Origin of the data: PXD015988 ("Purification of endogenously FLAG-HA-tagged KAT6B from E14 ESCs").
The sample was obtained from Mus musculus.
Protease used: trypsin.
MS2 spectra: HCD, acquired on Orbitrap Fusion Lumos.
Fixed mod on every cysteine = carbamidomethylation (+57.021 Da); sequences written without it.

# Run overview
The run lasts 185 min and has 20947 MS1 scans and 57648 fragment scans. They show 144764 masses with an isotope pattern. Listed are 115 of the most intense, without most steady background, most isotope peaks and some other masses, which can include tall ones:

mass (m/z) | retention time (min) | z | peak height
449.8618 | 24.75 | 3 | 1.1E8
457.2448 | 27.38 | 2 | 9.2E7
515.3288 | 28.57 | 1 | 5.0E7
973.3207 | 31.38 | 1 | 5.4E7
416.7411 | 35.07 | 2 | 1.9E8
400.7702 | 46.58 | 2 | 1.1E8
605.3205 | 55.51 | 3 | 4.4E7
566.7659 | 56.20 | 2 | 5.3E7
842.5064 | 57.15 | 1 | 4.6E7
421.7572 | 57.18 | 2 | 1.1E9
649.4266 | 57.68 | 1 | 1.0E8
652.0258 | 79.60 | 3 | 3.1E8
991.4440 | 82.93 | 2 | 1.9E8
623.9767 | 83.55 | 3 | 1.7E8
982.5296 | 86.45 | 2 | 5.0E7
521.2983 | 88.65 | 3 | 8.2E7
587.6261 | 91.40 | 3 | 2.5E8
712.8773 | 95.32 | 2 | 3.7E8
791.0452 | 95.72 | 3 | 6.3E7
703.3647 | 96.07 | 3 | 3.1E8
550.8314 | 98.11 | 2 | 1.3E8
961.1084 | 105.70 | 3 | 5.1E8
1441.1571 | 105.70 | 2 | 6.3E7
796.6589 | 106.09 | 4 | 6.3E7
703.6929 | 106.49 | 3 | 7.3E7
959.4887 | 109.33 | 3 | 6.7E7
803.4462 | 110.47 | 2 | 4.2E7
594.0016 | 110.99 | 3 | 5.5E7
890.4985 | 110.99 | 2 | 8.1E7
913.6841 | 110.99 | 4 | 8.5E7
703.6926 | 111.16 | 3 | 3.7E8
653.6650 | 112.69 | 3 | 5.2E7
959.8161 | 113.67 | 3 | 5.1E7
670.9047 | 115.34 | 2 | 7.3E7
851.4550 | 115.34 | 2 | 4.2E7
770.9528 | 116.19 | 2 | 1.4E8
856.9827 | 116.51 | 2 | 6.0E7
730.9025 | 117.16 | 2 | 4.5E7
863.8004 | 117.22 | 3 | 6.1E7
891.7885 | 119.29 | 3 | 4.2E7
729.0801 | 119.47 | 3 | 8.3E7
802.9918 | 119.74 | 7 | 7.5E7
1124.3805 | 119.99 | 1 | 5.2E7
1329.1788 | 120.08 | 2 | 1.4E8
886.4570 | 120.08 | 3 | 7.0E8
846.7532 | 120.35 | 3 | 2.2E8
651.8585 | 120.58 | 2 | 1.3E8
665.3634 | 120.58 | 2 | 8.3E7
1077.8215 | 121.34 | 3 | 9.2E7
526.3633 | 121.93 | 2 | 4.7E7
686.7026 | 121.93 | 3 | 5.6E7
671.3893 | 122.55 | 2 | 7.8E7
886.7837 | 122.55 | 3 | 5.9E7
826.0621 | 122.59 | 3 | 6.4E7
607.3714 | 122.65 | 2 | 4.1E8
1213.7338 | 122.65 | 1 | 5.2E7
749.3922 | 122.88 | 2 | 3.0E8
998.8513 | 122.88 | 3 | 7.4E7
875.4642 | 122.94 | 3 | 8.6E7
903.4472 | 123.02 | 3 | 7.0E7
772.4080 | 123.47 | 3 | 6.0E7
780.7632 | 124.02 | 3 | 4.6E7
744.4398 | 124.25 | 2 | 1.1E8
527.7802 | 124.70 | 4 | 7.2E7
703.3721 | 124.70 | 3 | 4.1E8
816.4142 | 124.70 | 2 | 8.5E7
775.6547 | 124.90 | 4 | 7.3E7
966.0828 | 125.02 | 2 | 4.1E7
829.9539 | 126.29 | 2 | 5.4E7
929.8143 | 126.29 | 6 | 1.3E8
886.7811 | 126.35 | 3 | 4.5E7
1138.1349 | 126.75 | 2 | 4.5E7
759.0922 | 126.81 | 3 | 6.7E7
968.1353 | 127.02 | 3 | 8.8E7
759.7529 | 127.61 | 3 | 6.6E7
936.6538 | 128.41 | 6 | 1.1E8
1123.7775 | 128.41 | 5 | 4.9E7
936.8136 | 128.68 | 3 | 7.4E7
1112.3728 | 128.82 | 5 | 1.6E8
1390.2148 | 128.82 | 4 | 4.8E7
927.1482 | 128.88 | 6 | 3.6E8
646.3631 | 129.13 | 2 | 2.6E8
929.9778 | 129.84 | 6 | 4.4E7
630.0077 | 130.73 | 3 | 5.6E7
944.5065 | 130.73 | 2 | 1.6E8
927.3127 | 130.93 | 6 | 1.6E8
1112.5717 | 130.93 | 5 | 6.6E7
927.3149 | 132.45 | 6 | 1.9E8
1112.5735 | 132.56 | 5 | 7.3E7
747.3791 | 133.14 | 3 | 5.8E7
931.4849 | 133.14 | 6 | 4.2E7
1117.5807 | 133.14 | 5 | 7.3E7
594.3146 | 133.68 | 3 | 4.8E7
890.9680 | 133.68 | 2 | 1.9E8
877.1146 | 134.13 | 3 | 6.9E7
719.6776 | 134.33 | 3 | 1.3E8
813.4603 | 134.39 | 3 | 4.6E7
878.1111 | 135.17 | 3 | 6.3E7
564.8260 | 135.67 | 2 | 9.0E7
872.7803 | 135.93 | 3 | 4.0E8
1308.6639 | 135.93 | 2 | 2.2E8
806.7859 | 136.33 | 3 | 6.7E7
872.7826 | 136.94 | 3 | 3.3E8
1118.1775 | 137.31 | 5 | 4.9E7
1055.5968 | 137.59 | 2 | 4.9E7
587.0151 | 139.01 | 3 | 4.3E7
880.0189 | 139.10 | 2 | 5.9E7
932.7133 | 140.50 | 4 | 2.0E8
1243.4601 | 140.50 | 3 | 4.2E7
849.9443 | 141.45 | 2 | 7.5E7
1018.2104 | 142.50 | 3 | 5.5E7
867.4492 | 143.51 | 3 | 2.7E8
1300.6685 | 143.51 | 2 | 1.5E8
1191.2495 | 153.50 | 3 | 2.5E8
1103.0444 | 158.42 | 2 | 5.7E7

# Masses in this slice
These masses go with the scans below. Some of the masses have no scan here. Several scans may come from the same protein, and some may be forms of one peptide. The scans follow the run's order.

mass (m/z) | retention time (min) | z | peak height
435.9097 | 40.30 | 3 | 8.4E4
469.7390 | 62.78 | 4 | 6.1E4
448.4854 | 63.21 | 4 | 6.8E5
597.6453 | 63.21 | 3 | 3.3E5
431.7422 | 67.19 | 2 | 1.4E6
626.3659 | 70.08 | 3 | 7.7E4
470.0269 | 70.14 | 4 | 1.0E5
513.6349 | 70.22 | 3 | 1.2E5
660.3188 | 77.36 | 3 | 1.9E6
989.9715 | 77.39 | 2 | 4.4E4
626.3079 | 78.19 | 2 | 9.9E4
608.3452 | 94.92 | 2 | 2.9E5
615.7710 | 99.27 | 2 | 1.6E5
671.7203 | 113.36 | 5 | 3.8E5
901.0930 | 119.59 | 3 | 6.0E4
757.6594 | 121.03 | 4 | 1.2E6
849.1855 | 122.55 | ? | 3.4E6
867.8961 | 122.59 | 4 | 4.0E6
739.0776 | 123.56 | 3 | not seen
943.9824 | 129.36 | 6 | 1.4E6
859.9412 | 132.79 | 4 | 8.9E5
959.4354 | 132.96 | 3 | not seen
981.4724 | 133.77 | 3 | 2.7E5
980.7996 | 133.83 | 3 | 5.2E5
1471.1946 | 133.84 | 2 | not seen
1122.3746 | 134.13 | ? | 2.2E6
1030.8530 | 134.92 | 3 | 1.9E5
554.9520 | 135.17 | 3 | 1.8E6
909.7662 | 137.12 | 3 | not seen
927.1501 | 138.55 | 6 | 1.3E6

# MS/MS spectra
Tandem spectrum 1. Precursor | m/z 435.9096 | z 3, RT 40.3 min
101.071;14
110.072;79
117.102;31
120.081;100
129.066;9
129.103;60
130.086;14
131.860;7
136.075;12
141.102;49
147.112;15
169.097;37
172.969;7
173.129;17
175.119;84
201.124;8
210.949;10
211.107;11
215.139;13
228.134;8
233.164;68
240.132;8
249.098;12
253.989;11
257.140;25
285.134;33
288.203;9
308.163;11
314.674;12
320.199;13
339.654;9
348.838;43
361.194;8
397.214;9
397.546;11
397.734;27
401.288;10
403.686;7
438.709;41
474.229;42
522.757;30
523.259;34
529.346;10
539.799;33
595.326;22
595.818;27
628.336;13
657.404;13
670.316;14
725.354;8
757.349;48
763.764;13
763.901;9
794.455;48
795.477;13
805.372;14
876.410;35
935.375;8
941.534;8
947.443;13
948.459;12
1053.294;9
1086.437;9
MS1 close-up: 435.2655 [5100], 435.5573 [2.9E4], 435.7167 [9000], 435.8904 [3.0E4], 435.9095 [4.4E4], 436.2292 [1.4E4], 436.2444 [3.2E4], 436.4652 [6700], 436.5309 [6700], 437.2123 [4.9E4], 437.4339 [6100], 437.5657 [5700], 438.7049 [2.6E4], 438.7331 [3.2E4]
Peak annotations: 175.119 y1 +R, 288.203 y2 +L, 401.288 y3 +L, 529.346 y4 +Q, 657.404 y5 +Q, 397.734 y6++ +H, 941.534 y7 +F, 539.799 y8++ +H, 228.134 b2 +VQ, 211.107 b2-NH3, 101.071 imm(Q), 110.072 imm(H), 120.081 imm(F)
Hits:
1. VQHFHQQLLR, 0.99
From: Germinal-center associated nuclear protein (Mcm3ap, Q9WUU9)

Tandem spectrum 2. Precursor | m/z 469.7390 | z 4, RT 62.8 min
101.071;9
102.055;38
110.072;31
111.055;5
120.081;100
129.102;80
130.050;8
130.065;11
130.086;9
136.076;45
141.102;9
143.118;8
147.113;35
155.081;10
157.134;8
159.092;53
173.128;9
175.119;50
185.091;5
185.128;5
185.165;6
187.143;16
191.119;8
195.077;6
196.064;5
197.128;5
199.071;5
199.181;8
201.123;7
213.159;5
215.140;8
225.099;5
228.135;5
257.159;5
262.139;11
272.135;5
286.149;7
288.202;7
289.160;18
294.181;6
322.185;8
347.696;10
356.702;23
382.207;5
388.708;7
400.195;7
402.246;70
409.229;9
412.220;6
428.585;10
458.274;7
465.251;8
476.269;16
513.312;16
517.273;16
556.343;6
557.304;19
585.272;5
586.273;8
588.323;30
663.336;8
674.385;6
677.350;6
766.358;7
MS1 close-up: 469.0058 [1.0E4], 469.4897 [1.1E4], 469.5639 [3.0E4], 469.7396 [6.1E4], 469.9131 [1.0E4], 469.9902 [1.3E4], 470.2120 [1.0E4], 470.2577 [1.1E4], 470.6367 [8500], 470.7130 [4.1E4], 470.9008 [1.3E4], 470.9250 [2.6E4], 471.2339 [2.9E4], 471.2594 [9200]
Peak annotations: 175.119 y1 +R, 289.160 y2 +N, 402.246 y3 +L, 588.323 y4 +W, 513.312 b4, 257.159 b4++, 272.135 y2-NH3, 286.149 y4-NH3++, 585.272 b10-NH3++, 102.055 imm(E), 159.092 imm(W)
Hits:
1. KRVEDESLDNTWLNR picked at isotope +1, 0.90
From: Cohesin subunit SA-1 (Stag1, Q9D3E6)

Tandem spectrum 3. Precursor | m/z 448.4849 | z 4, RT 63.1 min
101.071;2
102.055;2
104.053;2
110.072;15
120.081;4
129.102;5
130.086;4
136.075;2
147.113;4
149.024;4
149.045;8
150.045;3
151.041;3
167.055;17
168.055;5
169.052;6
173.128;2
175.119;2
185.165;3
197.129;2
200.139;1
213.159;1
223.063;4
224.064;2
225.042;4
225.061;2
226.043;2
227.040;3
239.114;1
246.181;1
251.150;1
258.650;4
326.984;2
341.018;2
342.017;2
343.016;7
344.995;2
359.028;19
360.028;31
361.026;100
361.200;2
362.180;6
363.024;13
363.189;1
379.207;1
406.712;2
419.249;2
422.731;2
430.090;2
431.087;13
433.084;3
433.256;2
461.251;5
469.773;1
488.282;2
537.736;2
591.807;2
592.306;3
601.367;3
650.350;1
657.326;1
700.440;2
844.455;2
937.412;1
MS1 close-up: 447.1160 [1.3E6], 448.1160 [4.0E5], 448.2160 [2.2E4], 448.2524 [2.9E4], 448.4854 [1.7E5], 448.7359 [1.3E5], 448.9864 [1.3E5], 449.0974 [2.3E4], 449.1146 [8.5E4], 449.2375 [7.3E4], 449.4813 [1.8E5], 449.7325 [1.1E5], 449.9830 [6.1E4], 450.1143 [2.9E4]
Peak annotations: 147.113 y1 +K, 246.181 y2 +V, 488.282 y4 +NQ, 601.367 y5 +I, 700.440 y6 +V, 419.249 y7++ +H, 469.773 y8++ +T, 591.807 y10++ +DE, 657.326 y11++ +M, 379.207 b3 +QLH, 129.102 y1-H2O, 130.086 y1-NH3, 361.200 b3-H2O, 362.180 b3-NH3, 461.251 b4-NH3, 937.412 b8-NH3, 537.736 b9-NH3++, 101.071 a1, 102.055 imm(E), 104.053 imm(M), 110.072 imm(H)
Hits:
1. QLHVMDETHVINQVK, 0.99
From: Actin-related protein 6 (Actr6, Q9D864)

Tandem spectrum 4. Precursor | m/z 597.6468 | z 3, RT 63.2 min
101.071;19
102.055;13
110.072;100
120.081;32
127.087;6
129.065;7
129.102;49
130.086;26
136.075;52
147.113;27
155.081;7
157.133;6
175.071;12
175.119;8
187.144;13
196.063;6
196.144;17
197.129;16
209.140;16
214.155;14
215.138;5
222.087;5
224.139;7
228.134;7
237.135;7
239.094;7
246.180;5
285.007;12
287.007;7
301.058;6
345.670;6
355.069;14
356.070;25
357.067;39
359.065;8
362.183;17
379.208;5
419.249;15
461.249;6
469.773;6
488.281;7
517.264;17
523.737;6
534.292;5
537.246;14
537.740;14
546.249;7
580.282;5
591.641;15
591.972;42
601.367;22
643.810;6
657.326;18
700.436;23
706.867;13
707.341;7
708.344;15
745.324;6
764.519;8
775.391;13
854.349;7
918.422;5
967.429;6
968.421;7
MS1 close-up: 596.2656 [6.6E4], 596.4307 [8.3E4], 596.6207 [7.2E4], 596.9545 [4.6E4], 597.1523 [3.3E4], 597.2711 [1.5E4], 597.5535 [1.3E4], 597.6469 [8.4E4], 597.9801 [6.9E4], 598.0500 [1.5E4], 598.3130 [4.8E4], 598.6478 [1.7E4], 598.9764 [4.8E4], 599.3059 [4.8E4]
The same neutral mass as scan 3, in a different charge state and at about the same time. The peaks in common include that scan's y1, y2, y4, y5, y6, y7++, y8++ and y11++.
Peak annotations: 147.113 y1 +K, 246.180 y2 +V, 488.281 y4 +NQ, 601.367 y5 +I, 700.436 y6 +V, 419.249 y7++ +H, 469.773 y8++ +T, 534.292 y9++ +E, 657.326 y11++ +MD, 706.867 y12++ +V, 775.391 y13++ +H, 517.264 y13+++, 379.208 b3 +QLH, 546.249 b9++, 129.102 y1-H2O, 130.086 y1-NH3, 224.139 b2-H2O, 362.183 b3-NH3, 461.249 b4-NH3, 537.246 b9-H2O++, 537.740 b9-NH3++, 643.810 b11-NH3++, 101.071 a1, 214.155 a2, 591.641 parent-H2O+++, 591.972 parent-NH3+++, 209.140 HV-CO internal, 228.134 IN internal, 237.135 HV internal, 102.055 imm(E), 110.072 imm(H)
Hits:
1. QLHVMDETHVINQVK, 0.99
From: Actin-related protein 6 (Actr6, Q9D864)

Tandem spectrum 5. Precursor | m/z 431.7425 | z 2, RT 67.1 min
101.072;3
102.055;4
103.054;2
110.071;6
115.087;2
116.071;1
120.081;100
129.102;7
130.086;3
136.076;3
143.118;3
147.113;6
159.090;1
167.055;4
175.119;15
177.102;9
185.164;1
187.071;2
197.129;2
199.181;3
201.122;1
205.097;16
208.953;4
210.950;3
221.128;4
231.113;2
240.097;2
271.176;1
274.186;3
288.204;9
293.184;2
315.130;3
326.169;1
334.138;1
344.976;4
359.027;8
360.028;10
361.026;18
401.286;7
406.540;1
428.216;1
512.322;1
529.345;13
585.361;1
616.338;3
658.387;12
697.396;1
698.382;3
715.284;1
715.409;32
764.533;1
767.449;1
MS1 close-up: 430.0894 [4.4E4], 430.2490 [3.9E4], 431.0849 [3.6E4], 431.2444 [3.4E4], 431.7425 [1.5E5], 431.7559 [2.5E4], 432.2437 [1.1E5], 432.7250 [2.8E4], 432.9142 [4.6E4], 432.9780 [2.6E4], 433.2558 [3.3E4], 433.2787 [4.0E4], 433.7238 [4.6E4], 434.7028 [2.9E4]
Peak annotations: 175.119 y1 +R, 288.204 y2 +L, 401.286 y3 +I, 529.345 y4 +Q, 658.387 y5 +E, 715.409 y6 +G, 205.097 b2 +FG, 334.138 b3 +E, 271.176 y2-NH3, 512.322 y4-NH3, 697.396 y6-H2O, 698.382 y6-NH3, 177.102 a2, 187.071 GE internal, 315.130 GEQ internal, 428.216 GEQI internal, 101.072 imm(Q), 102.055 imm(E), 120.081 imm(F)
Hits:
1. FGEQILR, 0.99
From: a variant or close relative of Actin-related protein 6 (Actr6, Q9D864)

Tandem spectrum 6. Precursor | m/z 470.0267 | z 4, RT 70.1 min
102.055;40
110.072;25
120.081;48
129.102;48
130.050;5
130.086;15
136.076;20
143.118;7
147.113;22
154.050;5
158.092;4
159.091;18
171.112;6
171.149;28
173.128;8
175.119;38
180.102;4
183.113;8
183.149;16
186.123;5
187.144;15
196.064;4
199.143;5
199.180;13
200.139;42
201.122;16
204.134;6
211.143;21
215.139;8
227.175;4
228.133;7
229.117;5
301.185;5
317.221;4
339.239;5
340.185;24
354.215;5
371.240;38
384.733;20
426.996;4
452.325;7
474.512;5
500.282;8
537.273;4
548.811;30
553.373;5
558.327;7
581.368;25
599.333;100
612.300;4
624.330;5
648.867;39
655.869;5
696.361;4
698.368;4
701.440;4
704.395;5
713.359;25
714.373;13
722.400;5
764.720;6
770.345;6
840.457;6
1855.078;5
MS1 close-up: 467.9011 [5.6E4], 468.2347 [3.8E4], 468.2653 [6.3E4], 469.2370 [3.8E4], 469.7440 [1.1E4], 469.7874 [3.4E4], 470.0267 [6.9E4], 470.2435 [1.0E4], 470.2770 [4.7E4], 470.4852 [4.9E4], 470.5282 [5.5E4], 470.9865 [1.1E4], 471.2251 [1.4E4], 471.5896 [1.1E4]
Peak annotations: 175.119 y1 +R, 371.240 y3 +PV, 186.123 y3++, 500.282 y4 +E, 548.811 y9++, 599.333 y10++ +T, 648.867 y11++ +V, 339.239 b3 +KLP, 452.325 b4 +L, 581.368 b5 +E, 158.092 y1-NH3, 354.215 y3-NH3, 612.300 y5-NH3, 553.373 a5, 340.185 PLE internal, 102.055 imm(E)
Hits:
1. KLPLEVTTRPIEEPVR, 0.99
From: ATPase MORC2A (Morc2a, Q69ZX6)

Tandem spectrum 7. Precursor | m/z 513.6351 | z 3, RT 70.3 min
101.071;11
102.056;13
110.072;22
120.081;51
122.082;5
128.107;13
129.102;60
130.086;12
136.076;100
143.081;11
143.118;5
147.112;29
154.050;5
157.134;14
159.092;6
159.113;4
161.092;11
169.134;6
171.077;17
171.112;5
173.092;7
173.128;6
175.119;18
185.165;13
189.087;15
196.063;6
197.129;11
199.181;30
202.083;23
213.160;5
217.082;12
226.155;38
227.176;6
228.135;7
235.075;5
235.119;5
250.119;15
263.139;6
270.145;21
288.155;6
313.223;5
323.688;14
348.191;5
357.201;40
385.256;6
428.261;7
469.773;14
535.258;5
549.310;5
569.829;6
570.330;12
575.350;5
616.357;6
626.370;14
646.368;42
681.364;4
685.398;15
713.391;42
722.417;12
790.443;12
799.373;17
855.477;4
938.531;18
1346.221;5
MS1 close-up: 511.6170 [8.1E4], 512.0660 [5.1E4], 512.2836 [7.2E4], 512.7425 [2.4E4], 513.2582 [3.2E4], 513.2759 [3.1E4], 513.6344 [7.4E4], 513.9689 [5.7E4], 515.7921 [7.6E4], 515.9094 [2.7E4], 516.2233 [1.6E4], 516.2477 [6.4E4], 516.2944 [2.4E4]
Peak annotations: 175.119 y1 +R, 713.391 y7, 357.201 y7++, 938.531 y9 +PK, 469.773 y9++, 569.829 y11++ +SL, 626.370 y12++ +I, 189.087 b2 +TS, 288.155 b3 +V, 348.191 y7-H2O++, 171.077 b2-H2O, 270.145 b3-H2O, 161.092 a2
Hits:
1. TSVISLPKPPTTAAR, 0.90
From: ATPase MORC2A (Morc2a, Q69ZX6)

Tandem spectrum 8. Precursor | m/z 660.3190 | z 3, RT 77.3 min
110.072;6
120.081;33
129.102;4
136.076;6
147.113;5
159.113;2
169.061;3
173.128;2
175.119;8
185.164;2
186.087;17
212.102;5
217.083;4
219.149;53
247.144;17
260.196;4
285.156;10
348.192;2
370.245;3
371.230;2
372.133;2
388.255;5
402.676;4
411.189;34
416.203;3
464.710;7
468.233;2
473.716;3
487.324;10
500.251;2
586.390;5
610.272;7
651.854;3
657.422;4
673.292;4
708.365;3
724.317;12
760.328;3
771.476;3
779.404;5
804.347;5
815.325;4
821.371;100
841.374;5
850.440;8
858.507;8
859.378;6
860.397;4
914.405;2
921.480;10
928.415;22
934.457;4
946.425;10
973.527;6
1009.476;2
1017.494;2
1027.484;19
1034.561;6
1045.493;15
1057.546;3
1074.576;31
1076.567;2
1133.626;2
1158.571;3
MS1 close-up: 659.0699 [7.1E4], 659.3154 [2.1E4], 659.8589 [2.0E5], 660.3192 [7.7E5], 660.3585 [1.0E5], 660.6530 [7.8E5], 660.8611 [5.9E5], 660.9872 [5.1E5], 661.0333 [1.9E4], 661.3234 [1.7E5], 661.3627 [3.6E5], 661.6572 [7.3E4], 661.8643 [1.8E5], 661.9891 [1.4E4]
Peak annotations: 175.119 y1 +R, 610.272 y4 +CQF, 724.317 y5 +N, 821.371 y6 +P, 411.189 y6++, 934.457 y7 +I, 673.292 b6, 760.328 b7 +S, 946.425 b9 +VS, 473.716 b9++, 1045.493 b10 +V, 1158.571 b11 +I, 804.347 y6-NH3, 402.676 y6-NH3++, 841.374 b8-H2O, 928.415 b9-H2O, 464.710 b9-H2O++, 1027.484 b10-H2O, 1017.494 a10, 212.102 PN internal, 372.133 PNC internal, 110.072 imm(H), 120.081 imm(F), 136.076 imm(Y)
Hits:
1. IGYSHDSVSVIPNCQFR, 0.99
From: Actin-related protein 6 (Actr6, Q9D864)
Apparently also in the isolation window: FVTDSNAVVQLK/2 at m/z 660.86, with 147.113 y1, 247.144 b2, 260.196 y2, 348.192 b3, 388.255 y3, 487.324 y4, 586.390 y5, 771.476 y7, 858.507 y8, 973.527 y9, 1074.576 y10

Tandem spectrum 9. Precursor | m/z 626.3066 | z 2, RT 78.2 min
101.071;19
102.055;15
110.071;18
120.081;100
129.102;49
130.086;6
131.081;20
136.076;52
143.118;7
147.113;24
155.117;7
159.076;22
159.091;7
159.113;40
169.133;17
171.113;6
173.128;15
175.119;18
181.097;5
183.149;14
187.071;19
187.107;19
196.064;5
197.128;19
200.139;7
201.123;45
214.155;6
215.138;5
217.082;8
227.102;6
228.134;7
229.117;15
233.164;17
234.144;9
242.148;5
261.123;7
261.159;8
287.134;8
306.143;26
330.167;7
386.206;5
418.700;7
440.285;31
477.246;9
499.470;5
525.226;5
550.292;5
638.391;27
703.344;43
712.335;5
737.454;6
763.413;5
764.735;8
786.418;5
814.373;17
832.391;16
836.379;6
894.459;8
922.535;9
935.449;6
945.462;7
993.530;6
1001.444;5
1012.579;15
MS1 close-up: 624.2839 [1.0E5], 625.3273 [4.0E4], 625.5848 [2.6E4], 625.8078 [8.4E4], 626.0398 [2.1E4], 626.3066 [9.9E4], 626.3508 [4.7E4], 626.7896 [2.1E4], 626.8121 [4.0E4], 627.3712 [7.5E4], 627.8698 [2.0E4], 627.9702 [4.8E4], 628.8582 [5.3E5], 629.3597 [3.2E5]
Peak annotations: 147.113 y1 +K, 477.246 y4 +GLC, 703.344 y6 +PE, 832.391 y7 +E, 945.462 y8 +L, 159.076 b2 +SA, 306.143 b3 +F, 129.102 y1-H2O, 130.086 y1-NH3, 814.373 y7-H2O, 131.081 a2, 102.055 imm(E), 120.081 imm(F)
Hits:
1. SAFLEPEGLCK picked at isotope +1, 0.99
From: Germinal-center associated nuclear protein (Mcm3ap, Q9WUU9)

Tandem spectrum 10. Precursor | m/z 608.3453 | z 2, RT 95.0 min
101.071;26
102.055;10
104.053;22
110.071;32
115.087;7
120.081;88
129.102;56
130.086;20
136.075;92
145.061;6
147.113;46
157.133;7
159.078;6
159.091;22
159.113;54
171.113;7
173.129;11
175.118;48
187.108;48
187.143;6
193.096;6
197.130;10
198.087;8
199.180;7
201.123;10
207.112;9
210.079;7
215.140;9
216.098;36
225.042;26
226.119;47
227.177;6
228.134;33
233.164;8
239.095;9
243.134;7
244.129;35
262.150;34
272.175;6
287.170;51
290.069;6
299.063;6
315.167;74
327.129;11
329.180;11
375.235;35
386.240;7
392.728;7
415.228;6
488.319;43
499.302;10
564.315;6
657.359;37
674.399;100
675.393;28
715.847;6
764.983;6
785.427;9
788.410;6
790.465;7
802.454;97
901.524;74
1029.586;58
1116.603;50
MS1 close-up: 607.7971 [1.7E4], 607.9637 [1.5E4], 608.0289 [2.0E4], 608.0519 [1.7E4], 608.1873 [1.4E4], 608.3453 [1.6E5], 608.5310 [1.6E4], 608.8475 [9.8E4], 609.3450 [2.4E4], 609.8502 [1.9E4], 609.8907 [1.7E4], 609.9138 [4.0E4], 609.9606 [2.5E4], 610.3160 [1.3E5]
Peak annotations: 175.118 y1 +R, 262.150 y2 +S, 375.235 y3 +I, 488.319 y4 +L, 674.399 y5 +W, 802.454 y6 +Q, 901.524 y7 +V, 1029.586 y9 +GA, 187.108 b2 +VS, 244.129 b3 +G, 315.167 b4 +A, 785.427 y6-NH3, 392.728 y6-H2O++, 226.119 b3-H2O, 159.113 a2, 287.170 a4, 145.061 SG internal, 171.113 AV internal, 173.129 IS-CO internal, 198.087 SGA-H2O internal, 199.180 LI-CO internal, 201.123 IS internal, 216.098 SGA internal, 227.177 LI internal, 228.134 VQ internal, 101.071 imm(Q), 159.091 imm(W)
Hits:
1. VSGAVQWLISR, 0.99
From: Germinal-center associated nuclear protein (Mcm3ap, Q9WUU9)

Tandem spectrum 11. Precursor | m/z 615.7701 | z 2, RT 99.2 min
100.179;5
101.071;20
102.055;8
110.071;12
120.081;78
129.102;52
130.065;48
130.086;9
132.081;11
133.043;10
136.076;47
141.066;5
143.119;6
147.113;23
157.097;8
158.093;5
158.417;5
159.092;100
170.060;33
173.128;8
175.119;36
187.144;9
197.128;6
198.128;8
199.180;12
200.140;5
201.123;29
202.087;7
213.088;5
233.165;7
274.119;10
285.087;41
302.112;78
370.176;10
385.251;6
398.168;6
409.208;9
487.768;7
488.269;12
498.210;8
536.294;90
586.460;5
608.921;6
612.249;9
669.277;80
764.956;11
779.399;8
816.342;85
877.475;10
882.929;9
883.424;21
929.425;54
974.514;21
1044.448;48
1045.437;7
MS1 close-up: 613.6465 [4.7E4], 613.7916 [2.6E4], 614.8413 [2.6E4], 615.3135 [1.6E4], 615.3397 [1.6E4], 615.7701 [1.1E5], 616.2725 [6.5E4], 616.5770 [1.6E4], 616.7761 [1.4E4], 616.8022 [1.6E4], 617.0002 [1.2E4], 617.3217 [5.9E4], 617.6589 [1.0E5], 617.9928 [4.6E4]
Peak annotations: 175.119 y1 +R, 498.210 y3 +CY, 612.249 y4 +N, 669.277 y5 +G, 816.342 y6 +F, 929.425 y7 +L, 1044.448 y8 +D, 302.112 b2 +WD, 158.093 y1-NH3, 274.119 a2, 120.081 imm(F), 133.043 imm(C(cam)), 136.076 imm(Y), 159.092 imm(W)
Hits:
1. WDLFGNCYR, 0.99
From: Cohesin subunit SA-1 (Stag1, Q9D3E6)

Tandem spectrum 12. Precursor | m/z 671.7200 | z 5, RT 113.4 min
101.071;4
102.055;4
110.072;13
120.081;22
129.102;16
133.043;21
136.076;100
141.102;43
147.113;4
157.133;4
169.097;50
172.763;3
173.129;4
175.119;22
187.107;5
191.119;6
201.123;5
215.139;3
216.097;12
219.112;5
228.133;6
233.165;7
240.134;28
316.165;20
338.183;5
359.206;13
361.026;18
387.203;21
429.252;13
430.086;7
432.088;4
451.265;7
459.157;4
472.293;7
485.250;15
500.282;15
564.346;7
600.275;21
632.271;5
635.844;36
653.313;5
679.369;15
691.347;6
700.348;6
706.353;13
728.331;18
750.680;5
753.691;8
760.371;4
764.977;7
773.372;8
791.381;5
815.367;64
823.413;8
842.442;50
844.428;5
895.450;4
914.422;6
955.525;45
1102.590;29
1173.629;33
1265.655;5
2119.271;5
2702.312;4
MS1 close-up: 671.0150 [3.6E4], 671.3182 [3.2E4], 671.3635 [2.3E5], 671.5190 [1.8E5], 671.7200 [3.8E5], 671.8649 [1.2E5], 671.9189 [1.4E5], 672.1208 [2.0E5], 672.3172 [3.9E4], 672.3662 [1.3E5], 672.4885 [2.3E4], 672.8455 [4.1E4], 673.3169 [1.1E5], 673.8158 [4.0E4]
Peak annotations: 175.119 y1 +R, 338.183 y2 +Y, 485.250 y3 +F, 600.275 y4 +D, 728.331 y5 +Q, 815.367 y6 +S, 914.422 y7 +V, 773.372 b13++, 700.348 b12-H2O++, 101.071 a1, 451.265 THVI internal, 102.055 imm(E), 110.072 imm(H), 120.081 imm(F), 133.043 imm(C(cam)), 136.076 imm(Y)
Hits:
1. QLHVMDETHVINQVKEDVCYVSQDFYR picked at isotope +2, 0.90
From: Actin-related protein 6 (Actr6, Q9D864)

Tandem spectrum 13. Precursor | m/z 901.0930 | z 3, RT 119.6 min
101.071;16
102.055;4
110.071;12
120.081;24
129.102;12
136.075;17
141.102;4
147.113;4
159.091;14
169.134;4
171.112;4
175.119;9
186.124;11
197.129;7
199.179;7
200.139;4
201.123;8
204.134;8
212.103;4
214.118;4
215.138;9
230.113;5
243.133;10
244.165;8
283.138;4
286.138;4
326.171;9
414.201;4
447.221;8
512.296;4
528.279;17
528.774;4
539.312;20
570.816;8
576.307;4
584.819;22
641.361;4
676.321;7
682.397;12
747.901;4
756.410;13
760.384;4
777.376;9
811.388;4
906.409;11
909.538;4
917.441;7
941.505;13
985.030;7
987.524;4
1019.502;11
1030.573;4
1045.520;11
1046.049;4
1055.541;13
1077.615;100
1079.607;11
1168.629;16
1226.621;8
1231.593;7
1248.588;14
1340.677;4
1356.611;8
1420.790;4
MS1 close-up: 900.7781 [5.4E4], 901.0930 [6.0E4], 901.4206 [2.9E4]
Peak annotations: 175.119 y1 +R, 811.388 y7, 1356.611 y12, 917.441 b7, 1045.520 b8 +Q, 1231.593 b9 +W, 101.071 imm(Q), 102.055 imm(E), 120.081 imm(F), 159.091 imm(W)
Hits:
1. RFEDQLQQWLSQDSQAFTESTR picked at isotope +1, 0.70
From: Germinal-center associated nuclear protein (Mcm3ap, Q9WUU9), if the peptide is right

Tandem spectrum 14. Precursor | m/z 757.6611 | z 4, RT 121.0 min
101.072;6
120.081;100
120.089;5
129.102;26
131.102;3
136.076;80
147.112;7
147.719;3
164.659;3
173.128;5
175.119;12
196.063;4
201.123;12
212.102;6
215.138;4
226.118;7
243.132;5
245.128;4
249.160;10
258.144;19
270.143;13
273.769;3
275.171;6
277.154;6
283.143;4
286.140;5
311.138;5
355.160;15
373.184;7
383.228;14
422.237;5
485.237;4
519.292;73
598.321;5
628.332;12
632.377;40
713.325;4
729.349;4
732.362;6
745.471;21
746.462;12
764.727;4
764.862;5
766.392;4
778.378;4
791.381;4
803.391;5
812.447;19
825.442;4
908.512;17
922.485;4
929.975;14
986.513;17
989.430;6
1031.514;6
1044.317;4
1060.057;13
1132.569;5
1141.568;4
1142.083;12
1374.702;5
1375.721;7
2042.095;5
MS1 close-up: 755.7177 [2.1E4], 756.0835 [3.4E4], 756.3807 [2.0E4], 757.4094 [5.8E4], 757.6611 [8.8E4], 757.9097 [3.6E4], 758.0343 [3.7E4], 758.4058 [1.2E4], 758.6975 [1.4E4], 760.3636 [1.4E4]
Peak annotations: 147.112 y1 +K, 275.171 y2 +Q, 422.237 y3 +F, 519.292 y4 +P, 632.377 y5 +L, 745.471 y6 +I, 908.512 y7 +Y, 1374.702 b12, 929.975 b17++, 986.513 b18++ +L, 1060.057 b19++ +F, 1141.568 b20++ +Y, 129.102 y1-H2O, 258.144 y2-NH3, 1132.569 b20-H2O++, 215.138 EI-CO internal, 243.132 EI internal, 245.128 PF internal, 249.160 YI-CO internal, 277.154 YI internal, 283.143 FY-CO internal, 311.138 FY internal, 373.184 PFQ internal, 101.072 imm(Q), 120.081 imm(F), 136.076 imm(Y)
Hits:
1. LKTFTANQIDEIKDPSGLFYILPFQK picked at isotope +1, 0.90
From: Actin-related protein 6 (Actr6, Q9D864)

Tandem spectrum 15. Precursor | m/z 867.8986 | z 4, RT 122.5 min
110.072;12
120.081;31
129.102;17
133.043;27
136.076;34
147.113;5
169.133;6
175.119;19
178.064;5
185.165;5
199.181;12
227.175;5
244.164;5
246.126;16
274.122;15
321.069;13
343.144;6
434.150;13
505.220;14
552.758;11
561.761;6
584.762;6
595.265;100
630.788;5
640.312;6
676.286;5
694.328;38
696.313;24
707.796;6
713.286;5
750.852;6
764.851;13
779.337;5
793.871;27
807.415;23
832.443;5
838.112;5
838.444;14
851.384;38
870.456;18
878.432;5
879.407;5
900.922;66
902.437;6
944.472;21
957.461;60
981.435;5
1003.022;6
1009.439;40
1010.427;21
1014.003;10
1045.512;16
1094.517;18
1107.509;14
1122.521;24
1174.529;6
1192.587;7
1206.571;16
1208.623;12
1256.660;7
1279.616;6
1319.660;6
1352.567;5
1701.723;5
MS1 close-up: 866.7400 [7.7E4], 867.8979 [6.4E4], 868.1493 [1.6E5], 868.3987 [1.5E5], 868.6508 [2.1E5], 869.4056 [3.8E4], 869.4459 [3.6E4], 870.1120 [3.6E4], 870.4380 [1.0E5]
Peak annotations: 175.119 y1 +R, 595.265 y4 +PYC, 694.328 y5 +V, 807.415 y6 +I, 944.472 y7 +H, 1045.512 y8 +T, 1192.587 y9 +F, 1279.616 y10 +S, 640.312 y10++, 793.871 y13++ +SGY, 851.384 y14++ +D, 900.922 y15++ +V, 957.461 y16++ +I, 1014.003 y17++ +I, 696.313 b5, 1009.439 b8 +PSE, 505.220 b8++, 1122.521 b9 +L, 561.761 b9++, 552.758 b9-H2O++, 713.286 b11-NH3++, 981.435 a8, 1094.517 a9, 199.181 II-CO internal, 227.175 II internal, 246.126 LC-CO internal, 274.122 LC internal, 321.069 CC internal, 434.150 LCC internal, 110.072 imm(H), 120.081 imm(F), 133.043 imm(C(cam)), 136.076 imm(Y)
Hits:
1. YFRDNPSELCCIIVDSGYSFTHIVPYCR, 0.99
From: Actin-related protein 6 (Actr6, Q9D864)

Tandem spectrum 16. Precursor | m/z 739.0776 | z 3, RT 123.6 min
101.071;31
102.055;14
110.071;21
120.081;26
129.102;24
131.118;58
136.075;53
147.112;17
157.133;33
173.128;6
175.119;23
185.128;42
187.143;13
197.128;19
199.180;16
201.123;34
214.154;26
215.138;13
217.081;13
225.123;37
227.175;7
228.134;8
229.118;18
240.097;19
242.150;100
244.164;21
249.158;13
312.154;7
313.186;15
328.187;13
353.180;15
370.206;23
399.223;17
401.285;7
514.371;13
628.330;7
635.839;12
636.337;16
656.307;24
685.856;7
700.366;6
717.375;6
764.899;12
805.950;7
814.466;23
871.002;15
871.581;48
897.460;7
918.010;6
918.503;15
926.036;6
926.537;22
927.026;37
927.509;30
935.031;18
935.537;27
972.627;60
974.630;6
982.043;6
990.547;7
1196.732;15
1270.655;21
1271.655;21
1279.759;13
Peak annotations: no assignments
Hits: unknown

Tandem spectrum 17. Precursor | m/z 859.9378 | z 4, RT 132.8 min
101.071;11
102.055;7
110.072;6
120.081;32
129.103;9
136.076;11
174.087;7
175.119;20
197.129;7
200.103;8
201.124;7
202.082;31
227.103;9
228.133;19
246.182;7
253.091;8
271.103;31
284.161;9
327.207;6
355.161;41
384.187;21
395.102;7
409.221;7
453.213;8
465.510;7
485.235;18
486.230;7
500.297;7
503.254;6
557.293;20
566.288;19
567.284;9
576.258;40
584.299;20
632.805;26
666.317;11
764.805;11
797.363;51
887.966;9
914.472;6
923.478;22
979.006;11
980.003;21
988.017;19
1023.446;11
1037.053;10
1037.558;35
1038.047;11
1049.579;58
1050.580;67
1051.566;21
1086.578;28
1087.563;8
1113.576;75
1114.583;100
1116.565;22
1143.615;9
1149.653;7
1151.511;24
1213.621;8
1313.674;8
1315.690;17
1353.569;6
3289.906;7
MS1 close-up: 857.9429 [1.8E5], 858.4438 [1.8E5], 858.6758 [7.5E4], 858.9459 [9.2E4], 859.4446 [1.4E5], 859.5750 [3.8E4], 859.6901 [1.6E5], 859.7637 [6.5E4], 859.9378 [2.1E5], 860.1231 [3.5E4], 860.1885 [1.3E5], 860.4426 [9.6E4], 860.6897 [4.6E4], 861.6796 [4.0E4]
Peak annotations: 246.182 y2 +VK, 1149.653 y9, 923.478 y15++, 1037.053 y17++ +VQ, 1086.578 y18++ +V, 666.317 b7, 797.363 b8 +M, 1023.446 b10 +PE, 1151.511 b11 +Q, 576.258 b11++, 632.805 b12++ +I, 887.966 b17++, 129.103 y1-H2O, 914.472 y15-H2O++, 979.006 y16-NH3++, 355.161 PEQ internal, 101.071 imm(Q), 102.055 imm(E), 110.072 imm(H), 136.076 imm(Y), 1037.558 y17++ 13C
Hits:
1. TGIEHGAMPEQIVVQALQCSHYSILWQLVK picked at isotope +1, 0.50
2. TGIEHGAMPEQIVVQ(+0.98)ALQCSHYSILWQLVK, 0.40
The extra dalton could be deamidation or an isotope peak.
From: Cohesin subunit SA-1 (Stag1, Q9D3E6)

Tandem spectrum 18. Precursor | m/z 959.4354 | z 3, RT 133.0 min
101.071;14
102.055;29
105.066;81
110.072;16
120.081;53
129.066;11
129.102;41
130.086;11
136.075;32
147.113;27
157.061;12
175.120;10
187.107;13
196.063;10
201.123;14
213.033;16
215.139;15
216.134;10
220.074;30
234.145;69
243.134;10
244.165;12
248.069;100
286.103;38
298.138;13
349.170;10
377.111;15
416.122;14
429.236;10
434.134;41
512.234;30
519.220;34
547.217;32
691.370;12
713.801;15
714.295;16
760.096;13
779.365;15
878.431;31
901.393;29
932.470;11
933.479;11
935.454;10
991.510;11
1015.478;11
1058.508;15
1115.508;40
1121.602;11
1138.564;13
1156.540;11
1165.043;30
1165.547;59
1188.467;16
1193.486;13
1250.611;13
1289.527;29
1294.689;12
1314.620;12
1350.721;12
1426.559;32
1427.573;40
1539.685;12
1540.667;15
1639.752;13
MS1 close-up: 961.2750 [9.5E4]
Peak annotations: no assignments
Hits: not identified

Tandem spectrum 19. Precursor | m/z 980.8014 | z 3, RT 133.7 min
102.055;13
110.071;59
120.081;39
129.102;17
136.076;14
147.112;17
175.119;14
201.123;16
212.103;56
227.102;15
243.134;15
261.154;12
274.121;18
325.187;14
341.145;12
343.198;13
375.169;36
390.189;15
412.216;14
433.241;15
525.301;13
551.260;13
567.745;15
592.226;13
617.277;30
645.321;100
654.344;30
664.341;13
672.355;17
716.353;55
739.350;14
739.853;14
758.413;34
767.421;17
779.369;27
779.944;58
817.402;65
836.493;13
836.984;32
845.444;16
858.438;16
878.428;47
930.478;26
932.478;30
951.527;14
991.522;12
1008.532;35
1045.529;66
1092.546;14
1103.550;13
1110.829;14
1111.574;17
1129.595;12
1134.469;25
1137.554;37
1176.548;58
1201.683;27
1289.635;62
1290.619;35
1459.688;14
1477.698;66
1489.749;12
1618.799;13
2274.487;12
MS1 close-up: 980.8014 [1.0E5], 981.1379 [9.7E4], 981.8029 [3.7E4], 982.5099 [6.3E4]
Peak annotations: 147.112 y1 +K, 261.154 y3 +GG, 1137.554 y10, 1477.698 y13 +PEN, 739.350 y13++, 1045.529 y19++, 274.121 b2 +CL, 375.169 b3 +T, 129.102 y1-H2O, 1459.688 y13-H2O, 1134.469 b10-H2O, 102.055 imm(E), 136.076 imm(Y), 739.853 y13++ 13C
Hits:
1. CLTPTDYDVSVVLPENPITYSWEGGK, 0.90
From: Actin-related protein 6 (Actr6, Q9D864)
Apparently also in the isolation window: GTALESLIMDITAPDSQAK/2 at m/z 980.99, with 343.198 b4, 433.241 y4, 645.321 y6, 672.355 b7, 716.353 y7, 817.402 y8, 1176.548 y11, 1289.635 y12, 1489.749 y14, 1618.799 y15

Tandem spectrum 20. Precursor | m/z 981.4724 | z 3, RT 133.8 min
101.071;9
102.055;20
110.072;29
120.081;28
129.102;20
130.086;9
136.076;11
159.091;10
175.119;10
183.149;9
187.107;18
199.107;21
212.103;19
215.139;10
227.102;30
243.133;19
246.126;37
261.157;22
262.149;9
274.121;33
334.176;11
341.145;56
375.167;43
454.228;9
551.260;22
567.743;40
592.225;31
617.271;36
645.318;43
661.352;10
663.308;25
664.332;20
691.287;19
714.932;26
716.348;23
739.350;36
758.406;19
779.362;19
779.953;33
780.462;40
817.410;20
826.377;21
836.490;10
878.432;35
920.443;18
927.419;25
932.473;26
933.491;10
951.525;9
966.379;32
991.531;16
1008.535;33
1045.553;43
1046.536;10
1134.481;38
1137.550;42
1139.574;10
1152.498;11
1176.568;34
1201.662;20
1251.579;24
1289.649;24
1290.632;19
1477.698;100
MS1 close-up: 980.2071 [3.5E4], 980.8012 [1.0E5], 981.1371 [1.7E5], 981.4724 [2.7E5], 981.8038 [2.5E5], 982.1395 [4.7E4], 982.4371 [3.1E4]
Peak annotations: 261.157 y3 +GGK, 663.308 y6 +SWE, 826.377 y7 +Y, 927.419 y8 +T, 1137.550 y10 +PI, 1477.698 y13 +PEN, 739.350 y13++, 274.121 b2 +CL, 375.167 b3 +T, 966.379 b8, 1152.498 b10 +VS, 1251.579 b11 +V, 129.102 y1-H2O, 130.086 y1-NH3, 187.107 y2-NH3, 1134.481 b10-H2O, 246.126 a2, 341.145 PEN internal, 454.228 LPEN internal, 592.225 PTDYD internal, 102.055 imm(E), 136.076 imm(Y), 159.091 imm(W)
Hits:
1. CLTPTDYDVSVVLPENPITYSWEGGK picked at isotope +2, 0.90
From: Actin-related protein 6 (Actr6, Q9D864)

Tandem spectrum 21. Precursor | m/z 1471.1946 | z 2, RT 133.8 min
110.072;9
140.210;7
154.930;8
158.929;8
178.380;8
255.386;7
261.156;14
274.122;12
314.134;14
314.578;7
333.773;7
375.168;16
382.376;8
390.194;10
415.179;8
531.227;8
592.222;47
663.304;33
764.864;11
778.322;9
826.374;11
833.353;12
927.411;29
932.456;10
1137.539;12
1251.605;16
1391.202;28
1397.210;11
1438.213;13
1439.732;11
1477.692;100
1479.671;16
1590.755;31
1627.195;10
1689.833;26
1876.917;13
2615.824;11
Peak annotations: 261.156 y3 +GGK, 390.194 y4 +E, 663.304 y6 +SW, 826.374 y7 +Y, 927.411 y8 +T, 1137.539 y10 +PI, 1251.605 y11 +N, 1477.692 y13 +PE, 1590.755 y14 +L, 274.122 b2 +CL, 375.168 b3 +T, 1689.833 b15, 833.353 b7-H2O, 314.134 PTD internal, 415.179 TPTD internal, 592.222 PTDYD internal
Hits:
1. CLTPTDYDVSVVLPENPITYSWEGGK picked at isotope +1, 0.90
From: Actin-related protein 6 (Actr6, Q9D864)

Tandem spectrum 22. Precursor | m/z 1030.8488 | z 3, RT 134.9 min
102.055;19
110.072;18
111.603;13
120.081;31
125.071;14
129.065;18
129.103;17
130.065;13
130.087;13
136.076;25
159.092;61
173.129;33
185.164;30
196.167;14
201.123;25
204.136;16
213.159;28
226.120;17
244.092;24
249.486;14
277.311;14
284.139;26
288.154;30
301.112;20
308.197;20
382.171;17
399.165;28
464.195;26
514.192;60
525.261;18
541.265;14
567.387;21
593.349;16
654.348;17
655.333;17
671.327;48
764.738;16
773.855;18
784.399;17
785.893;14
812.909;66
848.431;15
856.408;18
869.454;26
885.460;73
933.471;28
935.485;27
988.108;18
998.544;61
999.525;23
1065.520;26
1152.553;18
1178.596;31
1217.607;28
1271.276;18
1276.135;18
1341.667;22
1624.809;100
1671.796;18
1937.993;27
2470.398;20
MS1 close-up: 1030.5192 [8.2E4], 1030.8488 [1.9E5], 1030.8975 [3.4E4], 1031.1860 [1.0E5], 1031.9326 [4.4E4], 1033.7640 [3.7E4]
Peak annotations: 671.327 y5, 885.460 y7 +TL, 998.544 y8 +I, 1341.667 y11 +DDI, 1624.809 y13 +PW, 812.909 y13++, 869.454 y14++ +I, 1937.993 y16 +AE, 201.123 b2 +SL, 288.154 b3 +S, 129.103 y1-H2O, 130.087 y1-NH3, 173.129 a2, 399.165 PWD internal, 514.192 PWDD internal, 102.055 imm(E), 110.072 imm(H), 159.092 imm(W)
Hits:
1. SLSPGQ(+0.98)ELGPSVAEIPWDDIITLCINHK, 0.60
2. SLSPGQELGPSVAEIPWDDIITLCINHK picked at isotope +1, 0.30
The extra dalton could be deamidation or an isotope peak.
From: Germinal-center associated nuclear protein (Mcm3ap, Q9WUU9)

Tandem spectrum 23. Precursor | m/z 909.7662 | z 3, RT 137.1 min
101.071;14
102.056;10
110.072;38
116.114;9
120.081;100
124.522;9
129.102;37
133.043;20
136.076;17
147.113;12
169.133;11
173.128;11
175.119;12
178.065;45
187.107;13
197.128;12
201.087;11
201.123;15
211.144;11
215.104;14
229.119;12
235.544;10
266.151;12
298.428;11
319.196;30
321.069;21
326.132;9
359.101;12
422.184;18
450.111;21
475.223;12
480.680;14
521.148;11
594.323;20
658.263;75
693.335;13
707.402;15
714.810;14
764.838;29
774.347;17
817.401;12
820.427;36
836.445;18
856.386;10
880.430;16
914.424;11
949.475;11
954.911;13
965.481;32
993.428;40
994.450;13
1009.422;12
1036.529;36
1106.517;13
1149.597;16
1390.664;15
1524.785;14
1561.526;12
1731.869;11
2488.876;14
Peak annotations: 147.113 y1 +K, 319.196 y3 +TA, 594.323 y5 +FQ, 707.402 y6 +I, 836.445 y7 +E, 965.481 y8 +E, 1036.529 y9 +A, 1149.597 y10 +L, 1524.785 y13 +DLF, 321.069 b2 +CC, 450.111 b3 +E, 521.148 b4 +A, 658.263 b11++, 714.810 b12++ +L, 129.102 y1-H2O, 201.123 y2-NH3, 133.043 a1, 187.107 VD-CO internal, 201.087 EA internal, 215.104 VD internal, 229.119 DL internal, 101.071 imm(Q), 102.056 imm(E), 110.072 imm(H), 120.081 imm(F)
Hits:
1. CCEAVCAHLVDLFLAEEIFQTAK picked at isotope +3, 0.99
From: Germinal-center associated nuclear protein (Mcm3ap, Q9WUU9)

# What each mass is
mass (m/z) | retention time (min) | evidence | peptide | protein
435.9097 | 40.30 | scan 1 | VQHFHQQLLR | Mcm3ap
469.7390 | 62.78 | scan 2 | KRVEDESLDNTWLNR picked at isotope +1 | Stag1
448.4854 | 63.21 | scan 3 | QLHVMDETHVINQVK | Actr6
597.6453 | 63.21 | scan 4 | QLHVMDETHVINQVK | Actr6
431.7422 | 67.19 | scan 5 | FGEQILR | a variant or close relative of Actr6
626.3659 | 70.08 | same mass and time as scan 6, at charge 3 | KLPLEVTTRPIEEPVR | Morc2a
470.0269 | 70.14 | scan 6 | KLPLEVTTRPIEEPVR | Morc2a
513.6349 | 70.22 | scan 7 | TSVISLPKPPTTAAR | Morc2a
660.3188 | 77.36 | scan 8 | IGYSHDSVSVIPNCQFR | Actr6
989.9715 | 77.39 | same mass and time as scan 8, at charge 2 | IGYSHDSVSVIPNCQFR | Actr6
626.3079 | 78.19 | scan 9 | SAFLEPEGLCK picked at isotope +1 | Mcm3ap
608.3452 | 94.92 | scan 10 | VSGAVQWLISR | Mcm3ap
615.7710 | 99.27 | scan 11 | WDLFGNCYR | Stag1
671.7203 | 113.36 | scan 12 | QLHVMDETHVINQVKEDVCYVSQDFYR picked at isotope +2 | Actr6
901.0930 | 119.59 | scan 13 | RFEDQLQQWLSQDSQAFTESTR picked at isotope +1 (uncertain) | Mcm3ap, if the peptide is right
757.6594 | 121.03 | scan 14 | LKTFTANQIDEIKDPSGLFYILPFQK picked at isotope +1 | Actr6
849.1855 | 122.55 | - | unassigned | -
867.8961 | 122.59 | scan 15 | YFRDNPSELCCIIVDSGYSFTHIVPYCR | Actr6
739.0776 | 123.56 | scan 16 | unassigned | -
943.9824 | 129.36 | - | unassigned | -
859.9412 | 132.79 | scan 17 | TGIEHGAMPEQIVVQALQCSHYSILWQLVK picked at isotope +1 (uncertain) | Stag1
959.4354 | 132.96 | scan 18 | unassigned | -
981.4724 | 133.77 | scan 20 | CLTPTDYDVSVVLPENPITYSWEGGK picked at isotope +2 | Actr6
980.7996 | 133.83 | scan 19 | CLTPTDYDVSVVLPENPITYSWEGGK | Actr6
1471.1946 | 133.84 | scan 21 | CLTPTDYDVSVVLPENPITYSWEGGK picked at isotope +1 | Actr6
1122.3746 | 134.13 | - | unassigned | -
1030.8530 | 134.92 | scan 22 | SLSPGQ(+0.98)ELGPSVAEIPWDDIITLCINHK (uncertain) | Mcm3ap
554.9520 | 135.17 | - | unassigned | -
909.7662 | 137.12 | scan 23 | CCEAVCAHLVDLFLAEEIFQTAK picked at isotope +3 | Mcm3ap
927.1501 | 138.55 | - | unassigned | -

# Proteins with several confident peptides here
- Scans 1, 9, 10, 22 and 23: 5 peptides of Germinal-center associated nuclear protein (Mcm3ap, Q9WUU9). These scans cover residues 930-940, 1200-1222, 1317-1326, 1542-1552 and 1717-1744 of its 1971 residues. Scan 13 may belong here too.
- Scans 2, 11 and 17: 3 peptides of Cohesin subunit SA-1 (Stag1, Q9D3E6). These scans cover residues 710-718, 722-751 and 1087-1101 of its 1258 residues.
- Scans 3, 4, 5, 8, 12, 14, 15, 19, 20 and 21: 7 peptides of Actin-related protein 6 (Actr6, Q9D864) or of its close relatives.
- Scans 6 and 7: 2 peptides of ATPase MORC2A (Morc2a, Q69ZX6). These scans cover residues 592-607 and 643-657 of its 1030 residues.